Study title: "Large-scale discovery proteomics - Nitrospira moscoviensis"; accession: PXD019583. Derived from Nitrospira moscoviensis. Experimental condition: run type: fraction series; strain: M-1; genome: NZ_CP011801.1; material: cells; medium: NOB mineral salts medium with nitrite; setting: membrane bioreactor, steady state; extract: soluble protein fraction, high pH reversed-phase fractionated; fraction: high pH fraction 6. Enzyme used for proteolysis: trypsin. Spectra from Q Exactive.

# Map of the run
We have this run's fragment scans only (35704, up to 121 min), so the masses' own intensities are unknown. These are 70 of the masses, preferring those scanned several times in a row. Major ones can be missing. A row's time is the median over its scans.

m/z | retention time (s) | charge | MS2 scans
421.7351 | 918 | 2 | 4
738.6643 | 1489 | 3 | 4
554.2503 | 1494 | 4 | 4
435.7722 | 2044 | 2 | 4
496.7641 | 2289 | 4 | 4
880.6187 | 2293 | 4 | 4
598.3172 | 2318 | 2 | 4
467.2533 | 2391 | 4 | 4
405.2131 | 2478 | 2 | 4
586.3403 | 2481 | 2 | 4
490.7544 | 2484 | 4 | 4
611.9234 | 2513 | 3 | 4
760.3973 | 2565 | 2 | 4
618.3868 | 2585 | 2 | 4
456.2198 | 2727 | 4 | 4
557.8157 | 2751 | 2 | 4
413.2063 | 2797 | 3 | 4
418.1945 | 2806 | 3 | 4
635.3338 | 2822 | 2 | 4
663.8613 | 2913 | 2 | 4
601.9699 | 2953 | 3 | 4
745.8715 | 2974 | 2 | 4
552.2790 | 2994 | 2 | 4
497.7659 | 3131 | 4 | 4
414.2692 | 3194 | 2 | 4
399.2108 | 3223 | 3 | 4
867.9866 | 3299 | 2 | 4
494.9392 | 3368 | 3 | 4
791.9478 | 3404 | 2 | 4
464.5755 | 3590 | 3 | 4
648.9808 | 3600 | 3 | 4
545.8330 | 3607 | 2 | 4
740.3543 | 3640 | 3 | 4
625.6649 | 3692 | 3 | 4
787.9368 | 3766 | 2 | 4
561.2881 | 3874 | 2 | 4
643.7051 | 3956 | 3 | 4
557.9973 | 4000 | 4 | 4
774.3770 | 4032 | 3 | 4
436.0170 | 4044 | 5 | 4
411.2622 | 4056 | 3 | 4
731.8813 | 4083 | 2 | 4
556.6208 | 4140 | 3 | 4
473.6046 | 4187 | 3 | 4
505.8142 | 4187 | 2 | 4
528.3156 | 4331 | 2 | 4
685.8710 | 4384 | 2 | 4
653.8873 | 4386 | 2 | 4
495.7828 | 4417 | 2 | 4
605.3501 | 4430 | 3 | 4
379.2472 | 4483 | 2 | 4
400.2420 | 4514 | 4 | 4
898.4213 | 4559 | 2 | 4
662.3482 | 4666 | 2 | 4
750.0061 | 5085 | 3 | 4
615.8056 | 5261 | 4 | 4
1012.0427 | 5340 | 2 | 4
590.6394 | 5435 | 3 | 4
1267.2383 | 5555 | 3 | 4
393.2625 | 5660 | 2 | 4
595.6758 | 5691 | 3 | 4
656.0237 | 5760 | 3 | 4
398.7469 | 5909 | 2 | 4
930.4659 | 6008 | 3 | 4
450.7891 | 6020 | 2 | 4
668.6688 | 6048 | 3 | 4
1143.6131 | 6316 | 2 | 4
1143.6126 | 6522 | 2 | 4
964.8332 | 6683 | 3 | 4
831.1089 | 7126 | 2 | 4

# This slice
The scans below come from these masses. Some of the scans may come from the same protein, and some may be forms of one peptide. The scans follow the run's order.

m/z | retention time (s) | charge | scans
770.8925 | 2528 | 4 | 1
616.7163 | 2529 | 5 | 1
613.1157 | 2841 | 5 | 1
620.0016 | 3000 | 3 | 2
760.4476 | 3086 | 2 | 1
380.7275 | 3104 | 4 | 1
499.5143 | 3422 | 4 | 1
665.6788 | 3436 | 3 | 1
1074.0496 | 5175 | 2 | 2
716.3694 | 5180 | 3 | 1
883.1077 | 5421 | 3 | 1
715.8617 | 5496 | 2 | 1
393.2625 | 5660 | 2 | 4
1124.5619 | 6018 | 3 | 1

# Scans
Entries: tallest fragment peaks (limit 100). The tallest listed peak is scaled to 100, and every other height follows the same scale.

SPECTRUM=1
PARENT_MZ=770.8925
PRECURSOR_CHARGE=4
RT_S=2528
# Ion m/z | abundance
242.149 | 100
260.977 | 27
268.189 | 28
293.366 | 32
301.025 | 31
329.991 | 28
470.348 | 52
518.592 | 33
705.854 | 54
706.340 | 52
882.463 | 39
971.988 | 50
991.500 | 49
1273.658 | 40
Candidates, best first:
  AGIQPGM[Oxidation]LTLHPQGIHHGPQPSAVQSSTSK with an M+3 precursor [50%]
  AGIQP[Oxidation]GMLTLHPQGIHHGPQPSAVQSSTSK with an M+3 precursor [5%]
  anything else [45%]
The peaks do not settle the modification site.
From: Putative dioxygenase (NITMOv2_0063, A0A0K2G6F0), if the peptide is right
Annotated peaks for the first candidate:
b3 242.15
y14²⁺ 705.85
y19²⁺ 971.99
y10 991.50

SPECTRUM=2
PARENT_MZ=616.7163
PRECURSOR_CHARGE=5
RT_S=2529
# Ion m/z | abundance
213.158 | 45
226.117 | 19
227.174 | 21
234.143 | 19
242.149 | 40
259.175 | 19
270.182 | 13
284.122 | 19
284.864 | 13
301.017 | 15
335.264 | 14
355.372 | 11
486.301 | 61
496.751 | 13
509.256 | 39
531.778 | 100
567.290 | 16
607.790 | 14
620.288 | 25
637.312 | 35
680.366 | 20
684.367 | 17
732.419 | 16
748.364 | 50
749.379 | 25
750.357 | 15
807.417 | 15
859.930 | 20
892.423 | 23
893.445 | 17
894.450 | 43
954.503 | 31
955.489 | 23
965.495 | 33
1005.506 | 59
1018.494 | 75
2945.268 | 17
Candidates, best first:
  AGIQPGM[Oxidation]LTLHPQGIHHGPQPSAVQSSTSK with an M+2 precursor [50%]
  AGIQP[Oxidation]GMLTLHPQGIHHGPQPSAVQSSTSK with an M+2 precursor [5%]
  anything else [45%]
The peaks do not settle the modification site.
From: Putative dioxygenase (NITMOv2_0063, A0A0K2G6F0), if the peptide is right
Annotated peaks for the first candidate:
y2 234.14
b3 242.15
y5 509.26
y6-NH3 620.29
y6 637.31
y8 807.42
y9 894.45

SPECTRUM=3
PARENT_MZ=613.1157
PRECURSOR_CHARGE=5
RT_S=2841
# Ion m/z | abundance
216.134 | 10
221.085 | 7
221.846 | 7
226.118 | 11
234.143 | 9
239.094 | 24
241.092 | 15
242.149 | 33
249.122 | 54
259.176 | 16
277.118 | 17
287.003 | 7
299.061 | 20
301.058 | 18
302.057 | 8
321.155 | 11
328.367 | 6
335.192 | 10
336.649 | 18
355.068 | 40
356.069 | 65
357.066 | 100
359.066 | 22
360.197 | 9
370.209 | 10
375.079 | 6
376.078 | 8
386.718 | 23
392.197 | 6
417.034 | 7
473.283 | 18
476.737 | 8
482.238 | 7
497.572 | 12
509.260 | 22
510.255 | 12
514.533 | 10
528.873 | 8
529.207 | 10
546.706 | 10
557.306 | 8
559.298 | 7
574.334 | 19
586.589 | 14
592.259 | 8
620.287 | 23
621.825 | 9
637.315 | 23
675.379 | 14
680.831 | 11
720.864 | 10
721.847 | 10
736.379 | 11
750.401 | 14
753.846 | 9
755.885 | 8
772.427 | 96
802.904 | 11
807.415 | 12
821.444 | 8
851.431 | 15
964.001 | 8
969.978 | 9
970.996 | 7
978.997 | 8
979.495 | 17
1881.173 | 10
Candidates, best first:
  AGIQPGMLTLHPQGIHHGPQPSAVQSSTSK [90%]
From: Putative dioxygenase (NITMOv2_0063, A0A0K2G6F0)
Annotated peaks:
y2-H2O 216.13
y2 234.14
b3 242.15
y3 335.19
b4 370.21
y5 509.26
y6-NH3 620.29
y6 637.32
y7 736.38
b8-H2O 750.40
y8 807.42
b9-H2O 851.43

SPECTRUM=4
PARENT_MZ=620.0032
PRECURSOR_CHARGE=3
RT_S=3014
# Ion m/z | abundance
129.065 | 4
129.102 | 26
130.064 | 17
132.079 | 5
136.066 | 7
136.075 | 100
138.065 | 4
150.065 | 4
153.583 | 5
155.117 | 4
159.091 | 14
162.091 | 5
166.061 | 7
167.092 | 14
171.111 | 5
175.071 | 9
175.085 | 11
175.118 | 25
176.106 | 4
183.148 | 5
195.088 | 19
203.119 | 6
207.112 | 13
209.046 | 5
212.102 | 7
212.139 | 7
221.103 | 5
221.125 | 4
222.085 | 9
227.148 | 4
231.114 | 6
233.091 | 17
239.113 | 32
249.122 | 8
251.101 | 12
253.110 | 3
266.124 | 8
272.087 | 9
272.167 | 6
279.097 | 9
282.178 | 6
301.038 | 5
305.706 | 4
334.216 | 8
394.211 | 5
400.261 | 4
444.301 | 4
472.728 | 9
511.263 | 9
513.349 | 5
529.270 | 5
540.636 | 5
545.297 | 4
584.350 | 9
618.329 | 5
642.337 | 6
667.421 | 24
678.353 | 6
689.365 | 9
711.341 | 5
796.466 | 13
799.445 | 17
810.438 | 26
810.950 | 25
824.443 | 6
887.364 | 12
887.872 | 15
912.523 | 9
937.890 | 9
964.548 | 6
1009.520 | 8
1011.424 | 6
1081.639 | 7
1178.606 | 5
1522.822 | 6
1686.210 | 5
Candidates, best first:
  THPPTGWTAIEGPLKPR [99%]
From: Putative dioxygenase (NITMOv2_0063, A0A0K2G6F0)
Annotated peaks:
immonium W 159.09
y1 175.12
b2-H2O 221.10
b2 239.11
y2 272.17
y5²⁺ 305.71
y6²⁺ 334.22
y3 400.26
y4 513.35
y15³⁺ 540.64
y6 667.42
y7 796.47
y15²⁺ 810.44
y10 1081.64
y14 1522.82

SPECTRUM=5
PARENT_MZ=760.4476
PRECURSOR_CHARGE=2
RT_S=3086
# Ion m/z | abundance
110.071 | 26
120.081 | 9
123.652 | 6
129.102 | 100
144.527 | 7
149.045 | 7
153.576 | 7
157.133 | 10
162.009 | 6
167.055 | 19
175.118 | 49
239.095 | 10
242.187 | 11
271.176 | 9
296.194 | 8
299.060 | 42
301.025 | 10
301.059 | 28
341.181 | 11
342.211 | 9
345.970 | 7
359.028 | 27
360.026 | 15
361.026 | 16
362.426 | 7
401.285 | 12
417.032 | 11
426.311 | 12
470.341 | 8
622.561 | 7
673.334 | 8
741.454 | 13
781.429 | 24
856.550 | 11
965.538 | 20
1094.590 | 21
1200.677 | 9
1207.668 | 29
Candidates, best first:
  ALKLEAIHQDLLR [99%]
From: RCK C-terminal domain-containing protein (NITMOv2_2059, A0A0K2GBZ5)
Annotated peaks:
immonium H 110.07
a2 157.13
y1 175.12
y2-NH3 271.18
b3-NH3 296.19
y3 401.29
y6 781.43
y9 1094.59
y10 1207.67

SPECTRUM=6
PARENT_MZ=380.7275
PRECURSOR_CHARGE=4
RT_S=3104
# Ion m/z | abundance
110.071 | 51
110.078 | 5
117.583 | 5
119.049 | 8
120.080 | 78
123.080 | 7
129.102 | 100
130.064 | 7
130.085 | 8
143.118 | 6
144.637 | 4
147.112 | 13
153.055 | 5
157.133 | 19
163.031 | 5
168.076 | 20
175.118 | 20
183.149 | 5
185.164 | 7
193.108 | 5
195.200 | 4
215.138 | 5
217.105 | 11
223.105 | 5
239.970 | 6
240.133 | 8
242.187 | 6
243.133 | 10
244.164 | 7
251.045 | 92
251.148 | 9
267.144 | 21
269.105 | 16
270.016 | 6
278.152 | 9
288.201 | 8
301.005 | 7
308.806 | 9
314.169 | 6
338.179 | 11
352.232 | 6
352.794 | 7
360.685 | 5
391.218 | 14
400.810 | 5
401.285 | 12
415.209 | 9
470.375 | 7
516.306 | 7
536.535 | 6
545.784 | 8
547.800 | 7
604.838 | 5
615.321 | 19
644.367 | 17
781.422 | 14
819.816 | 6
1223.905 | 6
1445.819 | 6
Same neutral mass as scan 5, at another charge and at about the same time. The peaks in common include scan 5's y1, y3 and y6.
Candidates, best first:
  ALKLEAIHQDLLR [99%]
From: RCK C-terminal domain-containing protein (NITMOv2_2059, A0A0K2GBZ5)
Annotated peaks:
immonium H 110.07
a2 157.13
y1 175.12
y2 288.20
y5-NH3²⁺ 314.17
y6²⁺ 391.22
y3 401.29
y4 516.31
y9²⁺ 547.80
y5 644.37
y6 781.42

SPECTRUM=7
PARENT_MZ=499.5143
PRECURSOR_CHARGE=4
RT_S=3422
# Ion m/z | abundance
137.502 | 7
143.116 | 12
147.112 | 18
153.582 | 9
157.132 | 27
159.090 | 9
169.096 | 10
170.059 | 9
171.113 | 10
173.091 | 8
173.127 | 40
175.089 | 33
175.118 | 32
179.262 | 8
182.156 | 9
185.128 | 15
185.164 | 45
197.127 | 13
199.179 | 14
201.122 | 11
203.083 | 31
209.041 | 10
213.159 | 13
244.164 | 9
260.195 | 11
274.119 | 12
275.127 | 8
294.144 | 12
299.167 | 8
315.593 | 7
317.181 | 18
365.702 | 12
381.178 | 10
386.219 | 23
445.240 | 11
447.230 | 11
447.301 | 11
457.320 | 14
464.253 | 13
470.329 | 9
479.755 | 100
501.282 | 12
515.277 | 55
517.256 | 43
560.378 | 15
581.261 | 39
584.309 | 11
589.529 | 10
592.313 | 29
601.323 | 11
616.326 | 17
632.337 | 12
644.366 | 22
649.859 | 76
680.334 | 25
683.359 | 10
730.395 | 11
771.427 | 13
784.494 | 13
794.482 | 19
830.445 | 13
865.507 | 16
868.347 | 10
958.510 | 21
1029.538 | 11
Candidates, best first:
  ALLHHSALDAATIVAESM[Oxidation]K with an M+1 precursor [99%]
From: ATP-dependent protease subunit HslV (hslV, A0A0K2G6S8)
Annotated peaks:
y1 147.11
a2 157.13
b2 185.13
y2 294.14
y3-CH4SO 317.18
b7²⁺ 365.70
y3 381.18
b9²⁺ 479.76
b10²⁺ 515.28
y5-CH4SO 517.26
y5 581.26
b12-H2O²⁺ 592.31
b12²⁺ 601.32
y6-CH4SO 616.33
y6 680.33
b7 730.40
b9 958.51
b10 1029.54

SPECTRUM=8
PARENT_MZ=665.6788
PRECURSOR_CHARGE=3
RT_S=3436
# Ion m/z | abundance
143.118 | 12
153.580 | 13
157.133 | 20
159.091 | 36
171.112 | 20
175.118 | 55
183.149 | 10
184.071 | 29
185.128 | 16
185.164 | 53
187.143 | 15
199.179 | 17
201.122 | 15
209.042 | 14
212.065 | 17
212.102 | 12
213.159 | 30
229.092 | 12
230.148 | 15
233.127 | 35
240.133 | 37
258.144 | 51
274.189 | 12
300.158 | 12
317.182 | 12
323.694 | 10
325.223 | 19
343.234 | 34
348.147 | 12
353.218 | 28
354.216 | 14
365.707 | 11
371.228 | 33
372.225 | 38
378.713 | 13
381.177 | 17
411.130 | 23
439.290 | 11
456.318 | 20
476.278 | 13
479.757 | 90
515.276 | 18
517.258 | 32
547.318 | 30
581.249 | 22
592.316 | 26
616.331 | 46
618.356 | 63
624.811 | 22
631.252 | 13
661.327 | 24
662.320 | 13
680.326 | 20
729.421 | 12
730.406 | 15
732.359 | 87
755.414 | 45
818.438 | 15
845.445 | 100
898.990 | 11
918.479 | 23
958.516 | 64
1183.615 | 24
Candidates, best first:
  ALLHHSALDAATIVAESM[Oxidation]K with an M+1 precursor [70%]
  anything else [30%]
From: ATP-dependent protease subunit HslV (hslV, A0A0K2G6S8), if the peptide is right
Annotated peaks:
a2 157.13
b2 185.13
y2-CH4SO 230.15
y3-CH4SO 317.18
b7²⁺ 365.71
y3 381.18
b9²⁺ 479.76
b10²⁺ 515.28
y5-CH4SO 517.26
y5 581.25
b12-H2O²⁺ 592.32
y6-CH4SO 616.33
y6-H2O 662.32
y6 680.33
b7 730.41
b9 958.52
b12-H2O 1183.62

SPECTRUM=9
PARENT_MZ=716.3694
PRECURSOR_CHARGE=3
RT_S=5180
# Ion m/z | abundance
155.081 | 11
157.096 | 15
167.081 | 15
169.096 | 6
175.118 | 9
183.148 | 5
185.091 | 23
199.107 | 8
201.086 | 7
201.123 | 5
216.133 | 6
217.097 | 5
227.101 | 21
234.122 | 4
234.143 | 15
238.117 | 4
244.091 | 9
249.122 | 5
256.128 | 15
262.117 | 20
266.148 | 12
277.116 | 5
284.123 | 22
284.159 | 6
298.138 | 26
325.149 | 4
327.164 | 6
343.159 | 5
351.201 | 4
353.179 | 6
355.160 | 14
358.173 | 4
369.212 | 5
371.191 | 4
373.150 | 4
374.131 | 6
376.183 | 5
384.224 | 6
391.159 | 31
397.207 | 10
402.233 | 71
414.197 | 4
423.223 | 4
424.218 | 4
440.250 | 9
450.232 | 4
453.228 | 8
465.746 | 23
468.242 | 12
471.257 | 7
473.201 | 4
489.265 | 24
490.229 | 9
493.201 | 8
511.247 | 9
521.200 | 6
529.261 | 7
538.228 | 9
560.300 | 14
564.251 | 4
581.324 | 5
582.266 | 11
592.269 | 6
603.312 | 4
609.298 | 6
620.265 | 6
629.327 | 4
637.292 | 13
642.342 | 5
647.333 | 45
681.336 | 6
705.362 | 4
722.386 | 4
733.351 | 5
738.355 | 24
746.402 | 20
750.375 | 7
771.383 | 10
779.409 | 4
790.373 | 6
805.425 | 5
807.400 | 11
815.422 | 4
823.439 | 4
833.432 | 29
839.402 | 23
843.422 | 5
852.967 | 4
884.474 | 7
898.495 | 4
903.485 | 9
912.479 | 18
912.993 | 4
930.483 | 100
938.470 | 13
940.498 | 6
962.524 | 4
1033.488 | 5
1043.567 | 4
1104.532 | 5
Candidates, best first:
  FNEFVLGPEALPSVSASPASK [98%]
From: Lipoprotein (NITMOv2_3791, A0A0K2GGW7)
Annotated peaks:
GP internal 155.08
PS-CO internal 157.10
PS-H2O internal 167.08
PA internal 169.10
PS internal 185.09
PE-CO internal 199.11
EA internal 201.09
y2-H2O 216.13
PE internal 227.10
a2 234.12
y2 234.14
ASP-H2O internal 238.12
NE internal 244.09
EF-CO internal 249.12
ASP internal 256.13
b2 262.12
PSV-H2O internal 266.15
EF internal 277.12
GPE internal 284.12
PSV internal 284.16
PEA internal 298.14
ASPA internal 327.16
SASP internal 343.16
GPEA internal 355.16
EFV-H2O internal 358.17
ALPS internal 369.21
PSVS internal 371.19
b3-H2O 373.15
b3-NH3 374.13
EFV internal 376.18
y4-H2O 384.22
b3 391.16
LGPE internal 397.21
y4 402.23
y10²⁺ 465.75
y5-H2O 471.26
y5 489.27
NEFV internal 490.23
b4-NH3 521.20
PSVSAS internal 529.26
b4 538.23
y6 560.30
a5 609.30
b5-NH3 620.27
y7-H2O 629.33
b5 637.29
y7 647.33
a6 722.39
b6-NH3 733.35
y8 746.40
b6 750.38
a7 779.41
b7-NH3 790.37
b7 807.40
y9-H2O 815.42
y9 833.43
y10-H2O 912.48
y10 930.48
b9 1033.49
y11 1043.57
b10 1104.53

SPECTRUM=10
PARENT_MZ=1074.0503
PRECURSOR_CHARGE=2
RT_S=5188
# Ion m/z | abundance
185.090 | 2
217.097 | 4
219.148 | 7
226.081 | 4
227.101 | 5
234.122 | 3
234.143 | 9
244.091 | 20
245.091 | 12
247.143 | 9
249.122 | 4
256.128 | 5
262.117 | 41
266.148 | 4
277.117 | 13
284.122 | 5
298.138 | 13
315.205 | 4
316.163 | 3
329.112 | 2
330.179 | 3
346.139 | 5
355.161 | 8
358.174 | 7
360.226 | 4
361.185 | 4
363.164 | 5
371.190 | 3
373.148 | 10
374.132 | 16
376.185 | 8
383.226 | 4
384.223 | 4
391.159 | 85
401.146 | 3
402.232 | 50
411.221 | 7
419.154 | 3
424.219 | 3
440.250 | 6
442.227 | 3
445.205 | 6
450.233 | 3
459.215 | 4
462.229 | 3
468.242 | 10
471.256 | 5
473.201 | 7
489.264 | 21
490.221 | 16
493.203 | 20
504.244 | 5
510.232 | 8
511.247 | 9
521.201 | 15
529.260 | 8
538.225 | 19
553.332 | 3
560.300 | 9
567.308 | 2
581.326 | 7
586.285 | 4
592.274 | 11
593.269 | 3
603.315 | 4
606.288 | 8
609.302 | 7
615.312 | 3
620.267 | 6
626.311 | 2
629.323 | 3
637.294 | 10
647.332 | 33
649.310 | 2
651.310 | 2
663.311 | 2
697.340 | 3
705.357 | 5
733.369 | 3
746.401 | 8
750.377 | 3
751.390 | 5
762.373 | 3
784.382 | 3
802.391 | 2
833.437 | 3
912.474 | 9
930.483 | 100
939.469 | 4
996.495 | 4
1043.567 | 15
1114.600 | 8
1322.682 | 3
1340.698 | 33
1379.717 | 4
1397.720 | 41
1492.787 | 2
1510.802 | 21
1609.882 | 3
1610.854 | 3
The same neutral mass as scan 9, in a different charge state and at about the same time. Recurring here: that scan's y4, y5, y6, y7, y8, y9, y10 and y11.
Candidates, best first:
  FNEFVLGPEALPSVSASPASK [99%]
From: Lipoprotein (NITMOv2_3791, A0A0K2GGW7)
Annotated peaks:
PS internal 185.09
FV-CO internal 219.15
NE-H2O internal 226.08
PE internal 227.10
a2 234.12
y2 234.14
NE internal 244.09
b2-NH3 245.09
FV internal 247.14
EF-CO internal 249.12
ASP internal 256.13
b2 262.12
EF internal 277.12
GPE internal 284.12
PEA internal 298.14
GPEA internal 355.16
EFV-H2O internal 358.17
FVL internal 360.23
a3 363.16
PSVS internal 371.19
b3-H2O 373.15
b3-NH3 374.13
EFV internal 376.19
y4-H2O 384.22
b3 391.16
y4 402.23
PEAL internal 411.22
PSVSA internal 442.23
y5-H2O 471.26
y5 489.26
a4 510.23
b4-NH3 521.20
PSVSAS internal 529.26
b4 538.23
y6 560.30
a5 609.30
b5-NH3 620.27
y7-H2O 629.32
b5 637.29
y7 647.33
y8 746.40
b6 750.38
y9 833.44
y10-H2O 912.47
y10 930.48
y11 1043.57
y12 1114.60
y14-H2O 1322.68
y14 1340.70
y15-H2O 1379.72
y15 1397.72
y16-H2O 1492.79
y16 1510.80
y17 1609.88

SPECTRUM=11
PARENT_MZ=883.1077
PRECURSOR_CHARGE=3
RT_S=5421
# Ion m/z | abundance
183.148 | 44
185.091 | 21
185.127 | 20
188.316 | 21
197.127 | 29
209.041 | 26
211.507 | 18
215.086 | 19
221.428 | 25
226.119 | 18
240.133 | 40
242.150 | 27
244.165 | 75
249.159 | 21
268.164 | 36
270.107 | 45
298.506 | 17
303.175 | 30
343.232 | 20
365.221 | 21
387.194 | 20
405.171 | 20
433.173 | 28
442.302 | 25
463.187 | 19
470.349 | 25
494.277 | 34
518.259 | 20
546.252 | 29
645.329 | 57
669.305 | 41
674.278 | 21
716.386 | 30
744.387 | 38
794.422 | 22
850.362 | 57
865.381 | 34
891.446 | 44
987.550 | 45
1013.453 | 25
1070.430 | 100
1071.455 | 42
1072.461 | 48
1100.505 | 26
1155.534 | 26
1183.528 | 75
Candidates, best first:
  GTGRFESDYGILAYEPGDYIVVPK with an M+1 precursor [90%]
From: Putative dioxygenase (NITMOv2_0063, A0A0K2G6F0)
Annotated peaks:
y2 244.17
PGD internal 270.11
y3 343.23
PGDY internal 433.17
y4 442.30
y9²⁺ 494.28
PGDYI internal 546.25
b8 850.36
y9 987.55
a11 1155.53
b11 1183.53

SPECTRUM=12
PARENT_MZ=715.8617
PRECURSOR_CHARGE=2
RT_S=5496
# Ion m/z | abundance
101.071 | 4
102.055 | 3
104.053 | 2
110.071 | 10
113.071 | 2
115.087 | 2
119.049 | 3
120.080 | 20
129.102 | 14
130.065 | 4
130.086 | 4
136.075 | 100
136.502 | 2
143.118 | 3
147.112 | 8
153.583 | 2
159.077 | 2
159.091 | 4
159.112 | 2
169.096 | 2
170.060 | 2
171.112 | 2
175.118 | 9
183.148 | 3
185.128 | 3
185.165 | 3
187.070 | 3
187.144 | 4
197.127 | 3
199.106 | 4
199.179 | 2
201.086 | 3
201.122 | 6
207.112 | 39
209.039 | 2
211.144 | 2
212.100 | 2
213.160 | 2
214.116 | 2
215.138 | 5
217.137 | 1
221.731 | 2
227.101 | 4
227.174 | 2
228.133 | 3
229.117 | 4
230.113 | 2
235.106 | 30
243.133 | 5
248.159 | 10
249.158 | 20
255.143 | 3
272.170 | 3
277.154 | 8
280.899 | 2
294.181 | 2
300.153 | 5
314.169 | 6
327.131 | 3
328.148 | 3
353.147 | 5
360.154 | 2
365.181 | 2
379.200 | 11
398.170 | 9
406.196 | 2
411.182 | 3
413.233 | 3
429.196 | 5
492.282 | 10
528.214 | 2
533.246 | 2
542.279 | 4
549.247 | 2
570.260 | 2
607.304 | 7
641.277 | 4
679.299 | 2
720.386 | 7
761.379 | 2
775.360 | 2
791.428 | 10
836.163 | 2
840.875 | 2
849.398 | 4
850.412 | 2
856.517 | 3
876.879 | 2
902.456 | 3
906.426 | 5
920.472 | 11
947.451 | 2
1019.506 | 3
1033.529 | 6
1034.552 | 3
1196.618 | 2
Candidates, best first:
  AYYLEALDLMTK [99%]
From: Uncharacterized protein (NITMOv2_1320, A0A0K2G9X2)
Annotated peaks:
immonium E 102.06
immonium M 104.05
y1-H2O 129.10
y1-NH3 130.09
immonium Y 136.08
y1 147.11
AL internal 185.13
EA internal 201.09
LD-CO internal 201.12
a2 207.11
LE-CO internal 215.14
LD internal 229.12
b2 235.11
LE internal 243.13
y2 248.16
YL-CO internal 249.16
YL internal 277.15
ALD internal 300.15
LEA internal 314.17
YY internal 327.13
DLM internal 360.15
y3 379.20
b3 398.17
YLE internal 406.20
EALD internal 429.20
y4 492.28
y5 607.30
y6 720.39
y7 791.43
y8-H2O 902.46
y8 920.47
y10 1196.62

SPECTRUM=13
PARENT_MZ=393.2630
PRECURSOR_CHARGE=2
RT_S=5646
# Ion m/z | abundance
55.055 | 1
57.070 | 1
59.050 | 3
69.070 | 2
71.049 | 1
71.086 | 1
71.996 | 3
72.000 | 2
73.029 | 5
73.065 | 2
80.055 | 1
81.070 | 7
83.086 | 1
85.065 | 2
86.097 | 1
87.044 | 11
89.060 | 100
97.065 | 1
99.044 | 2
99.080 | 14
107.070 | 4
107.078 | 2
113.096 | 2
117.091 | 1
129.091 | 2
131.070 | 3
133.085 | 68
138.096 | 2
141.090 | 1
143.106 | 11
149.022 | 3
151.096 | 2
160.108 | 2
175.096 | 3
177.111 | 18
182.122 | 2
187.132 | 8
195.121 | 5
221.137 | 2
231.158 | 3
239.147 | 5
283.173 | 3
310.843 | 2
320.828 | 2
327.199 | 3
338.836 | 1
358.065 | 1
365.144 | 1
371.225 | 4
Candidates, best first: no confident match

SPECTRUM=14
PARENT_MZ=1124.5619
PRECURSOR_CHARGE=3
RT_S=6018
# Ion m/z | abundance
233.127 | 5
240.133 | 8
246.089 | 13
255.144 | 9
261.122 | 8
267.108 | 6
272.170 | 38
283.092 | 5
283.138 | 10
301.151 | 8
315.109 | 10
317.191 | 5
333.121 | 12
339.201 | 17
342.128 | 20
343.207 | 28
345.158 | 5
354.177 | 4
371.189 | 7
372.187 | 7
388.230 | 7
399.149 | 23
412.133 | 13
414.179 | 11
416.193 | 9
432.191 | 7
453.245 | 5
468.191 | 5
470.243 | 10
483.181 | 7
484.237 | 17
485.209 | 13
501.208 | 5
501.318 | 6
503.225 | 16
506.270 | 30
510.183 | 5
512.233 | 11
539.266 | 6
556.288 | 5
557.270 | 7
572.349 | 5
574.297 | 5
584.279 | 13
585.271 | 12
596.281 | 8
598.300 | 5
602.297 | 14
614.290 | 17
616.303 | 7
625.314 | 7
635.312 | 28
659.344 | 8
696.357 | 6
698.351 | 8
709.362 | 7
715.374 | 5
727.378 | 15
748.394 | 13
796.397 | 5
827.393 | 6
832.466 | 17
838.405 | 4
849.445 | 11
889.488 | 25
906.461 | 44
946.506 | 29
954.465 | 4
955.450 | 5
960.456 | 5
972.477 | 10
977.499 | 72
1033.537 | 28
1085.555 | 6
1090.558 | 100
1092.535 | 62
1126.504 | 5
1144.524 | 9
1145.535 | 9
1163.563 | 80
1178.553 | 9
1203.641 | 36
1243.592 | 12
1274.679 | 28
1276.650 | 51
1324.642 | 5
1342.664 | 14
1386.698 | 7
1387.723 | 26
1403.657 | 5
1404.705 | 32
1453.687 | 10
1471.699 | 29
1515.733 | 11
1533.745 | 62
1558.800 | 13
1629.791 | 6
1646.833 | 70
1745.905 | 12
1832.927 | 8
Candidates, best first:
  EHSFIISGTGDVVEPEDGILAIGSGGPYALAAAR with an M+2 precursor [99%]
From: ATP-dependent protease subunit HslV (hslV, A0A0K2G6S8)
Annotated peaks:
b2 267.11
y3 317.19
PED internal 342.13
GDVV internal 371.19
y4 388.23
PEDG internal 399.15
b4 501.21
y5 501.32
PEDGI internal 512.23
y6 572.35
b5-H2O 596.28
b5 614.29
PEDGIL internal 625.31
b6-H2O 709.36
b6 727.38
b7-H2O 796.40
y8 832.47
y9 889.49
y10 946.51
b9-H2O 954.47
b9 972.48
y11 1033.54
y12 1090.56
b11-H2O 1126.50
b11 1144.52
b11 M+1 1145.54
y13 1203.64
b12 1243.59
y14 1274.68
b13-H2O 1324.64
b13 1342.66
b14-H2O 1453.69
b14 1471.70

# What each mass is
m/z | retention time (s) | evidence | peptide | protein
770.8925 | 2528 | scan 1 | AGIQPGM[Oxidation]LTLHPQGIHHGPQPSAVQSSTSK with an M+3 precursor (uncertain) | Putative dioxygenase (A0A0K2G6F0), if the peptide is right
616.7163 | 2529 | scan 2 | AGIQPGM[Oxidation]LTLHPQGIHHGPQPSAVQSSTSK with an M+2 precursor (only a guess) | Putative dioxygenase (A0A0K2G6F0), if the peptide is right
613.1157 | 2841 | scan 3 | AGIQPGMLTLHPQGIHHGPQPSAVQSSTSK | Putative dioxygenase (A0A0K2G6F0)
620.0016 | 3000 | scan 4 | THPPTGWTAIEGPLKPR | Putative dioxygenase (A0A0K2G6F0)
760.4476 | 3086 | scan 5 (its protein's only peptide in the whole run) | ALKLEAIHQDLLR | RCK C-terminal domain-containing protein (A0A0K2GBZ5) (rests on one peptide)
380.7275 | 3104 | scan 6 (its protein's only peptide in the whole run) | ALKLEAIHQDLLR | RCK C-terminal domain-containing protein (A0A0K2GBZ5) (rests on one peptide)
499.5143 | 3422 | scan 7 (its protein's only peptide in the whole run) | ALLHHSALDAATIVAESM[Oxidation]K with an M+1 precursor | hslV (rests on one peptide)
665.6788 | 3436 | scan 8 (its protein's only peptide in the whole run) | ALLHHSALDAATIVAESM[Oxidation]K with an M+1 precursor (uncertain) | hslV, if the peptide is right (rests on one peptide)
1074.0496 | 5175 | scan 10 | FNEFVLGPEALPSVSASPASK | Lipoprotein (A0A0K2GGW7)
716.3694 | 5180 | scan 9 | FNEFVLGPEALPSVSASPASK | Lipoprotein (A0A0K2GGW7)
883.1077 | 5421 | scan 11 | GTGRFESDYGILAYEPGDYIVVPK with an M+1 precursor | Putative dioxygenase (A0A0K2G6F0)
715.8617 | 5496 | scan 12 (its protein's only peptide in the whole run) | AYYLEALDLMTK | Uncharacterized protein (A0A0K2G9X2) (rests on one peptide)
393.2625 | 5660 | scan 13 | likely a PEG-type polymer or detergent, in a series 44.026 Da apart in neutral mass | -
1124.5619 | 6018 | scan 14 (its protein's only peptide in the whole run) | EHSFIISGTGDVVEPEDGILAIGSGGPYALAAAR with an M+2 precursor | hslV (rests on one peptide)

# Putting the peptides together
- Scans 3, 4 and 11: 3 peptides of Putative dioxygenase (NITMOv2_0063, A0A0K2G6F0). These scans cover residues 41-57, 114-137 and 303-332 of its 369 residues. Scans 1 and 2 may belong here too.
- Scans 7 and 14: 2 peptides of ATP-dependent protease subunit HslV (hslV, A0A0K2G6S8). These scans cover residues 106-158 of its 178 residues. Scan 8 may belong here too.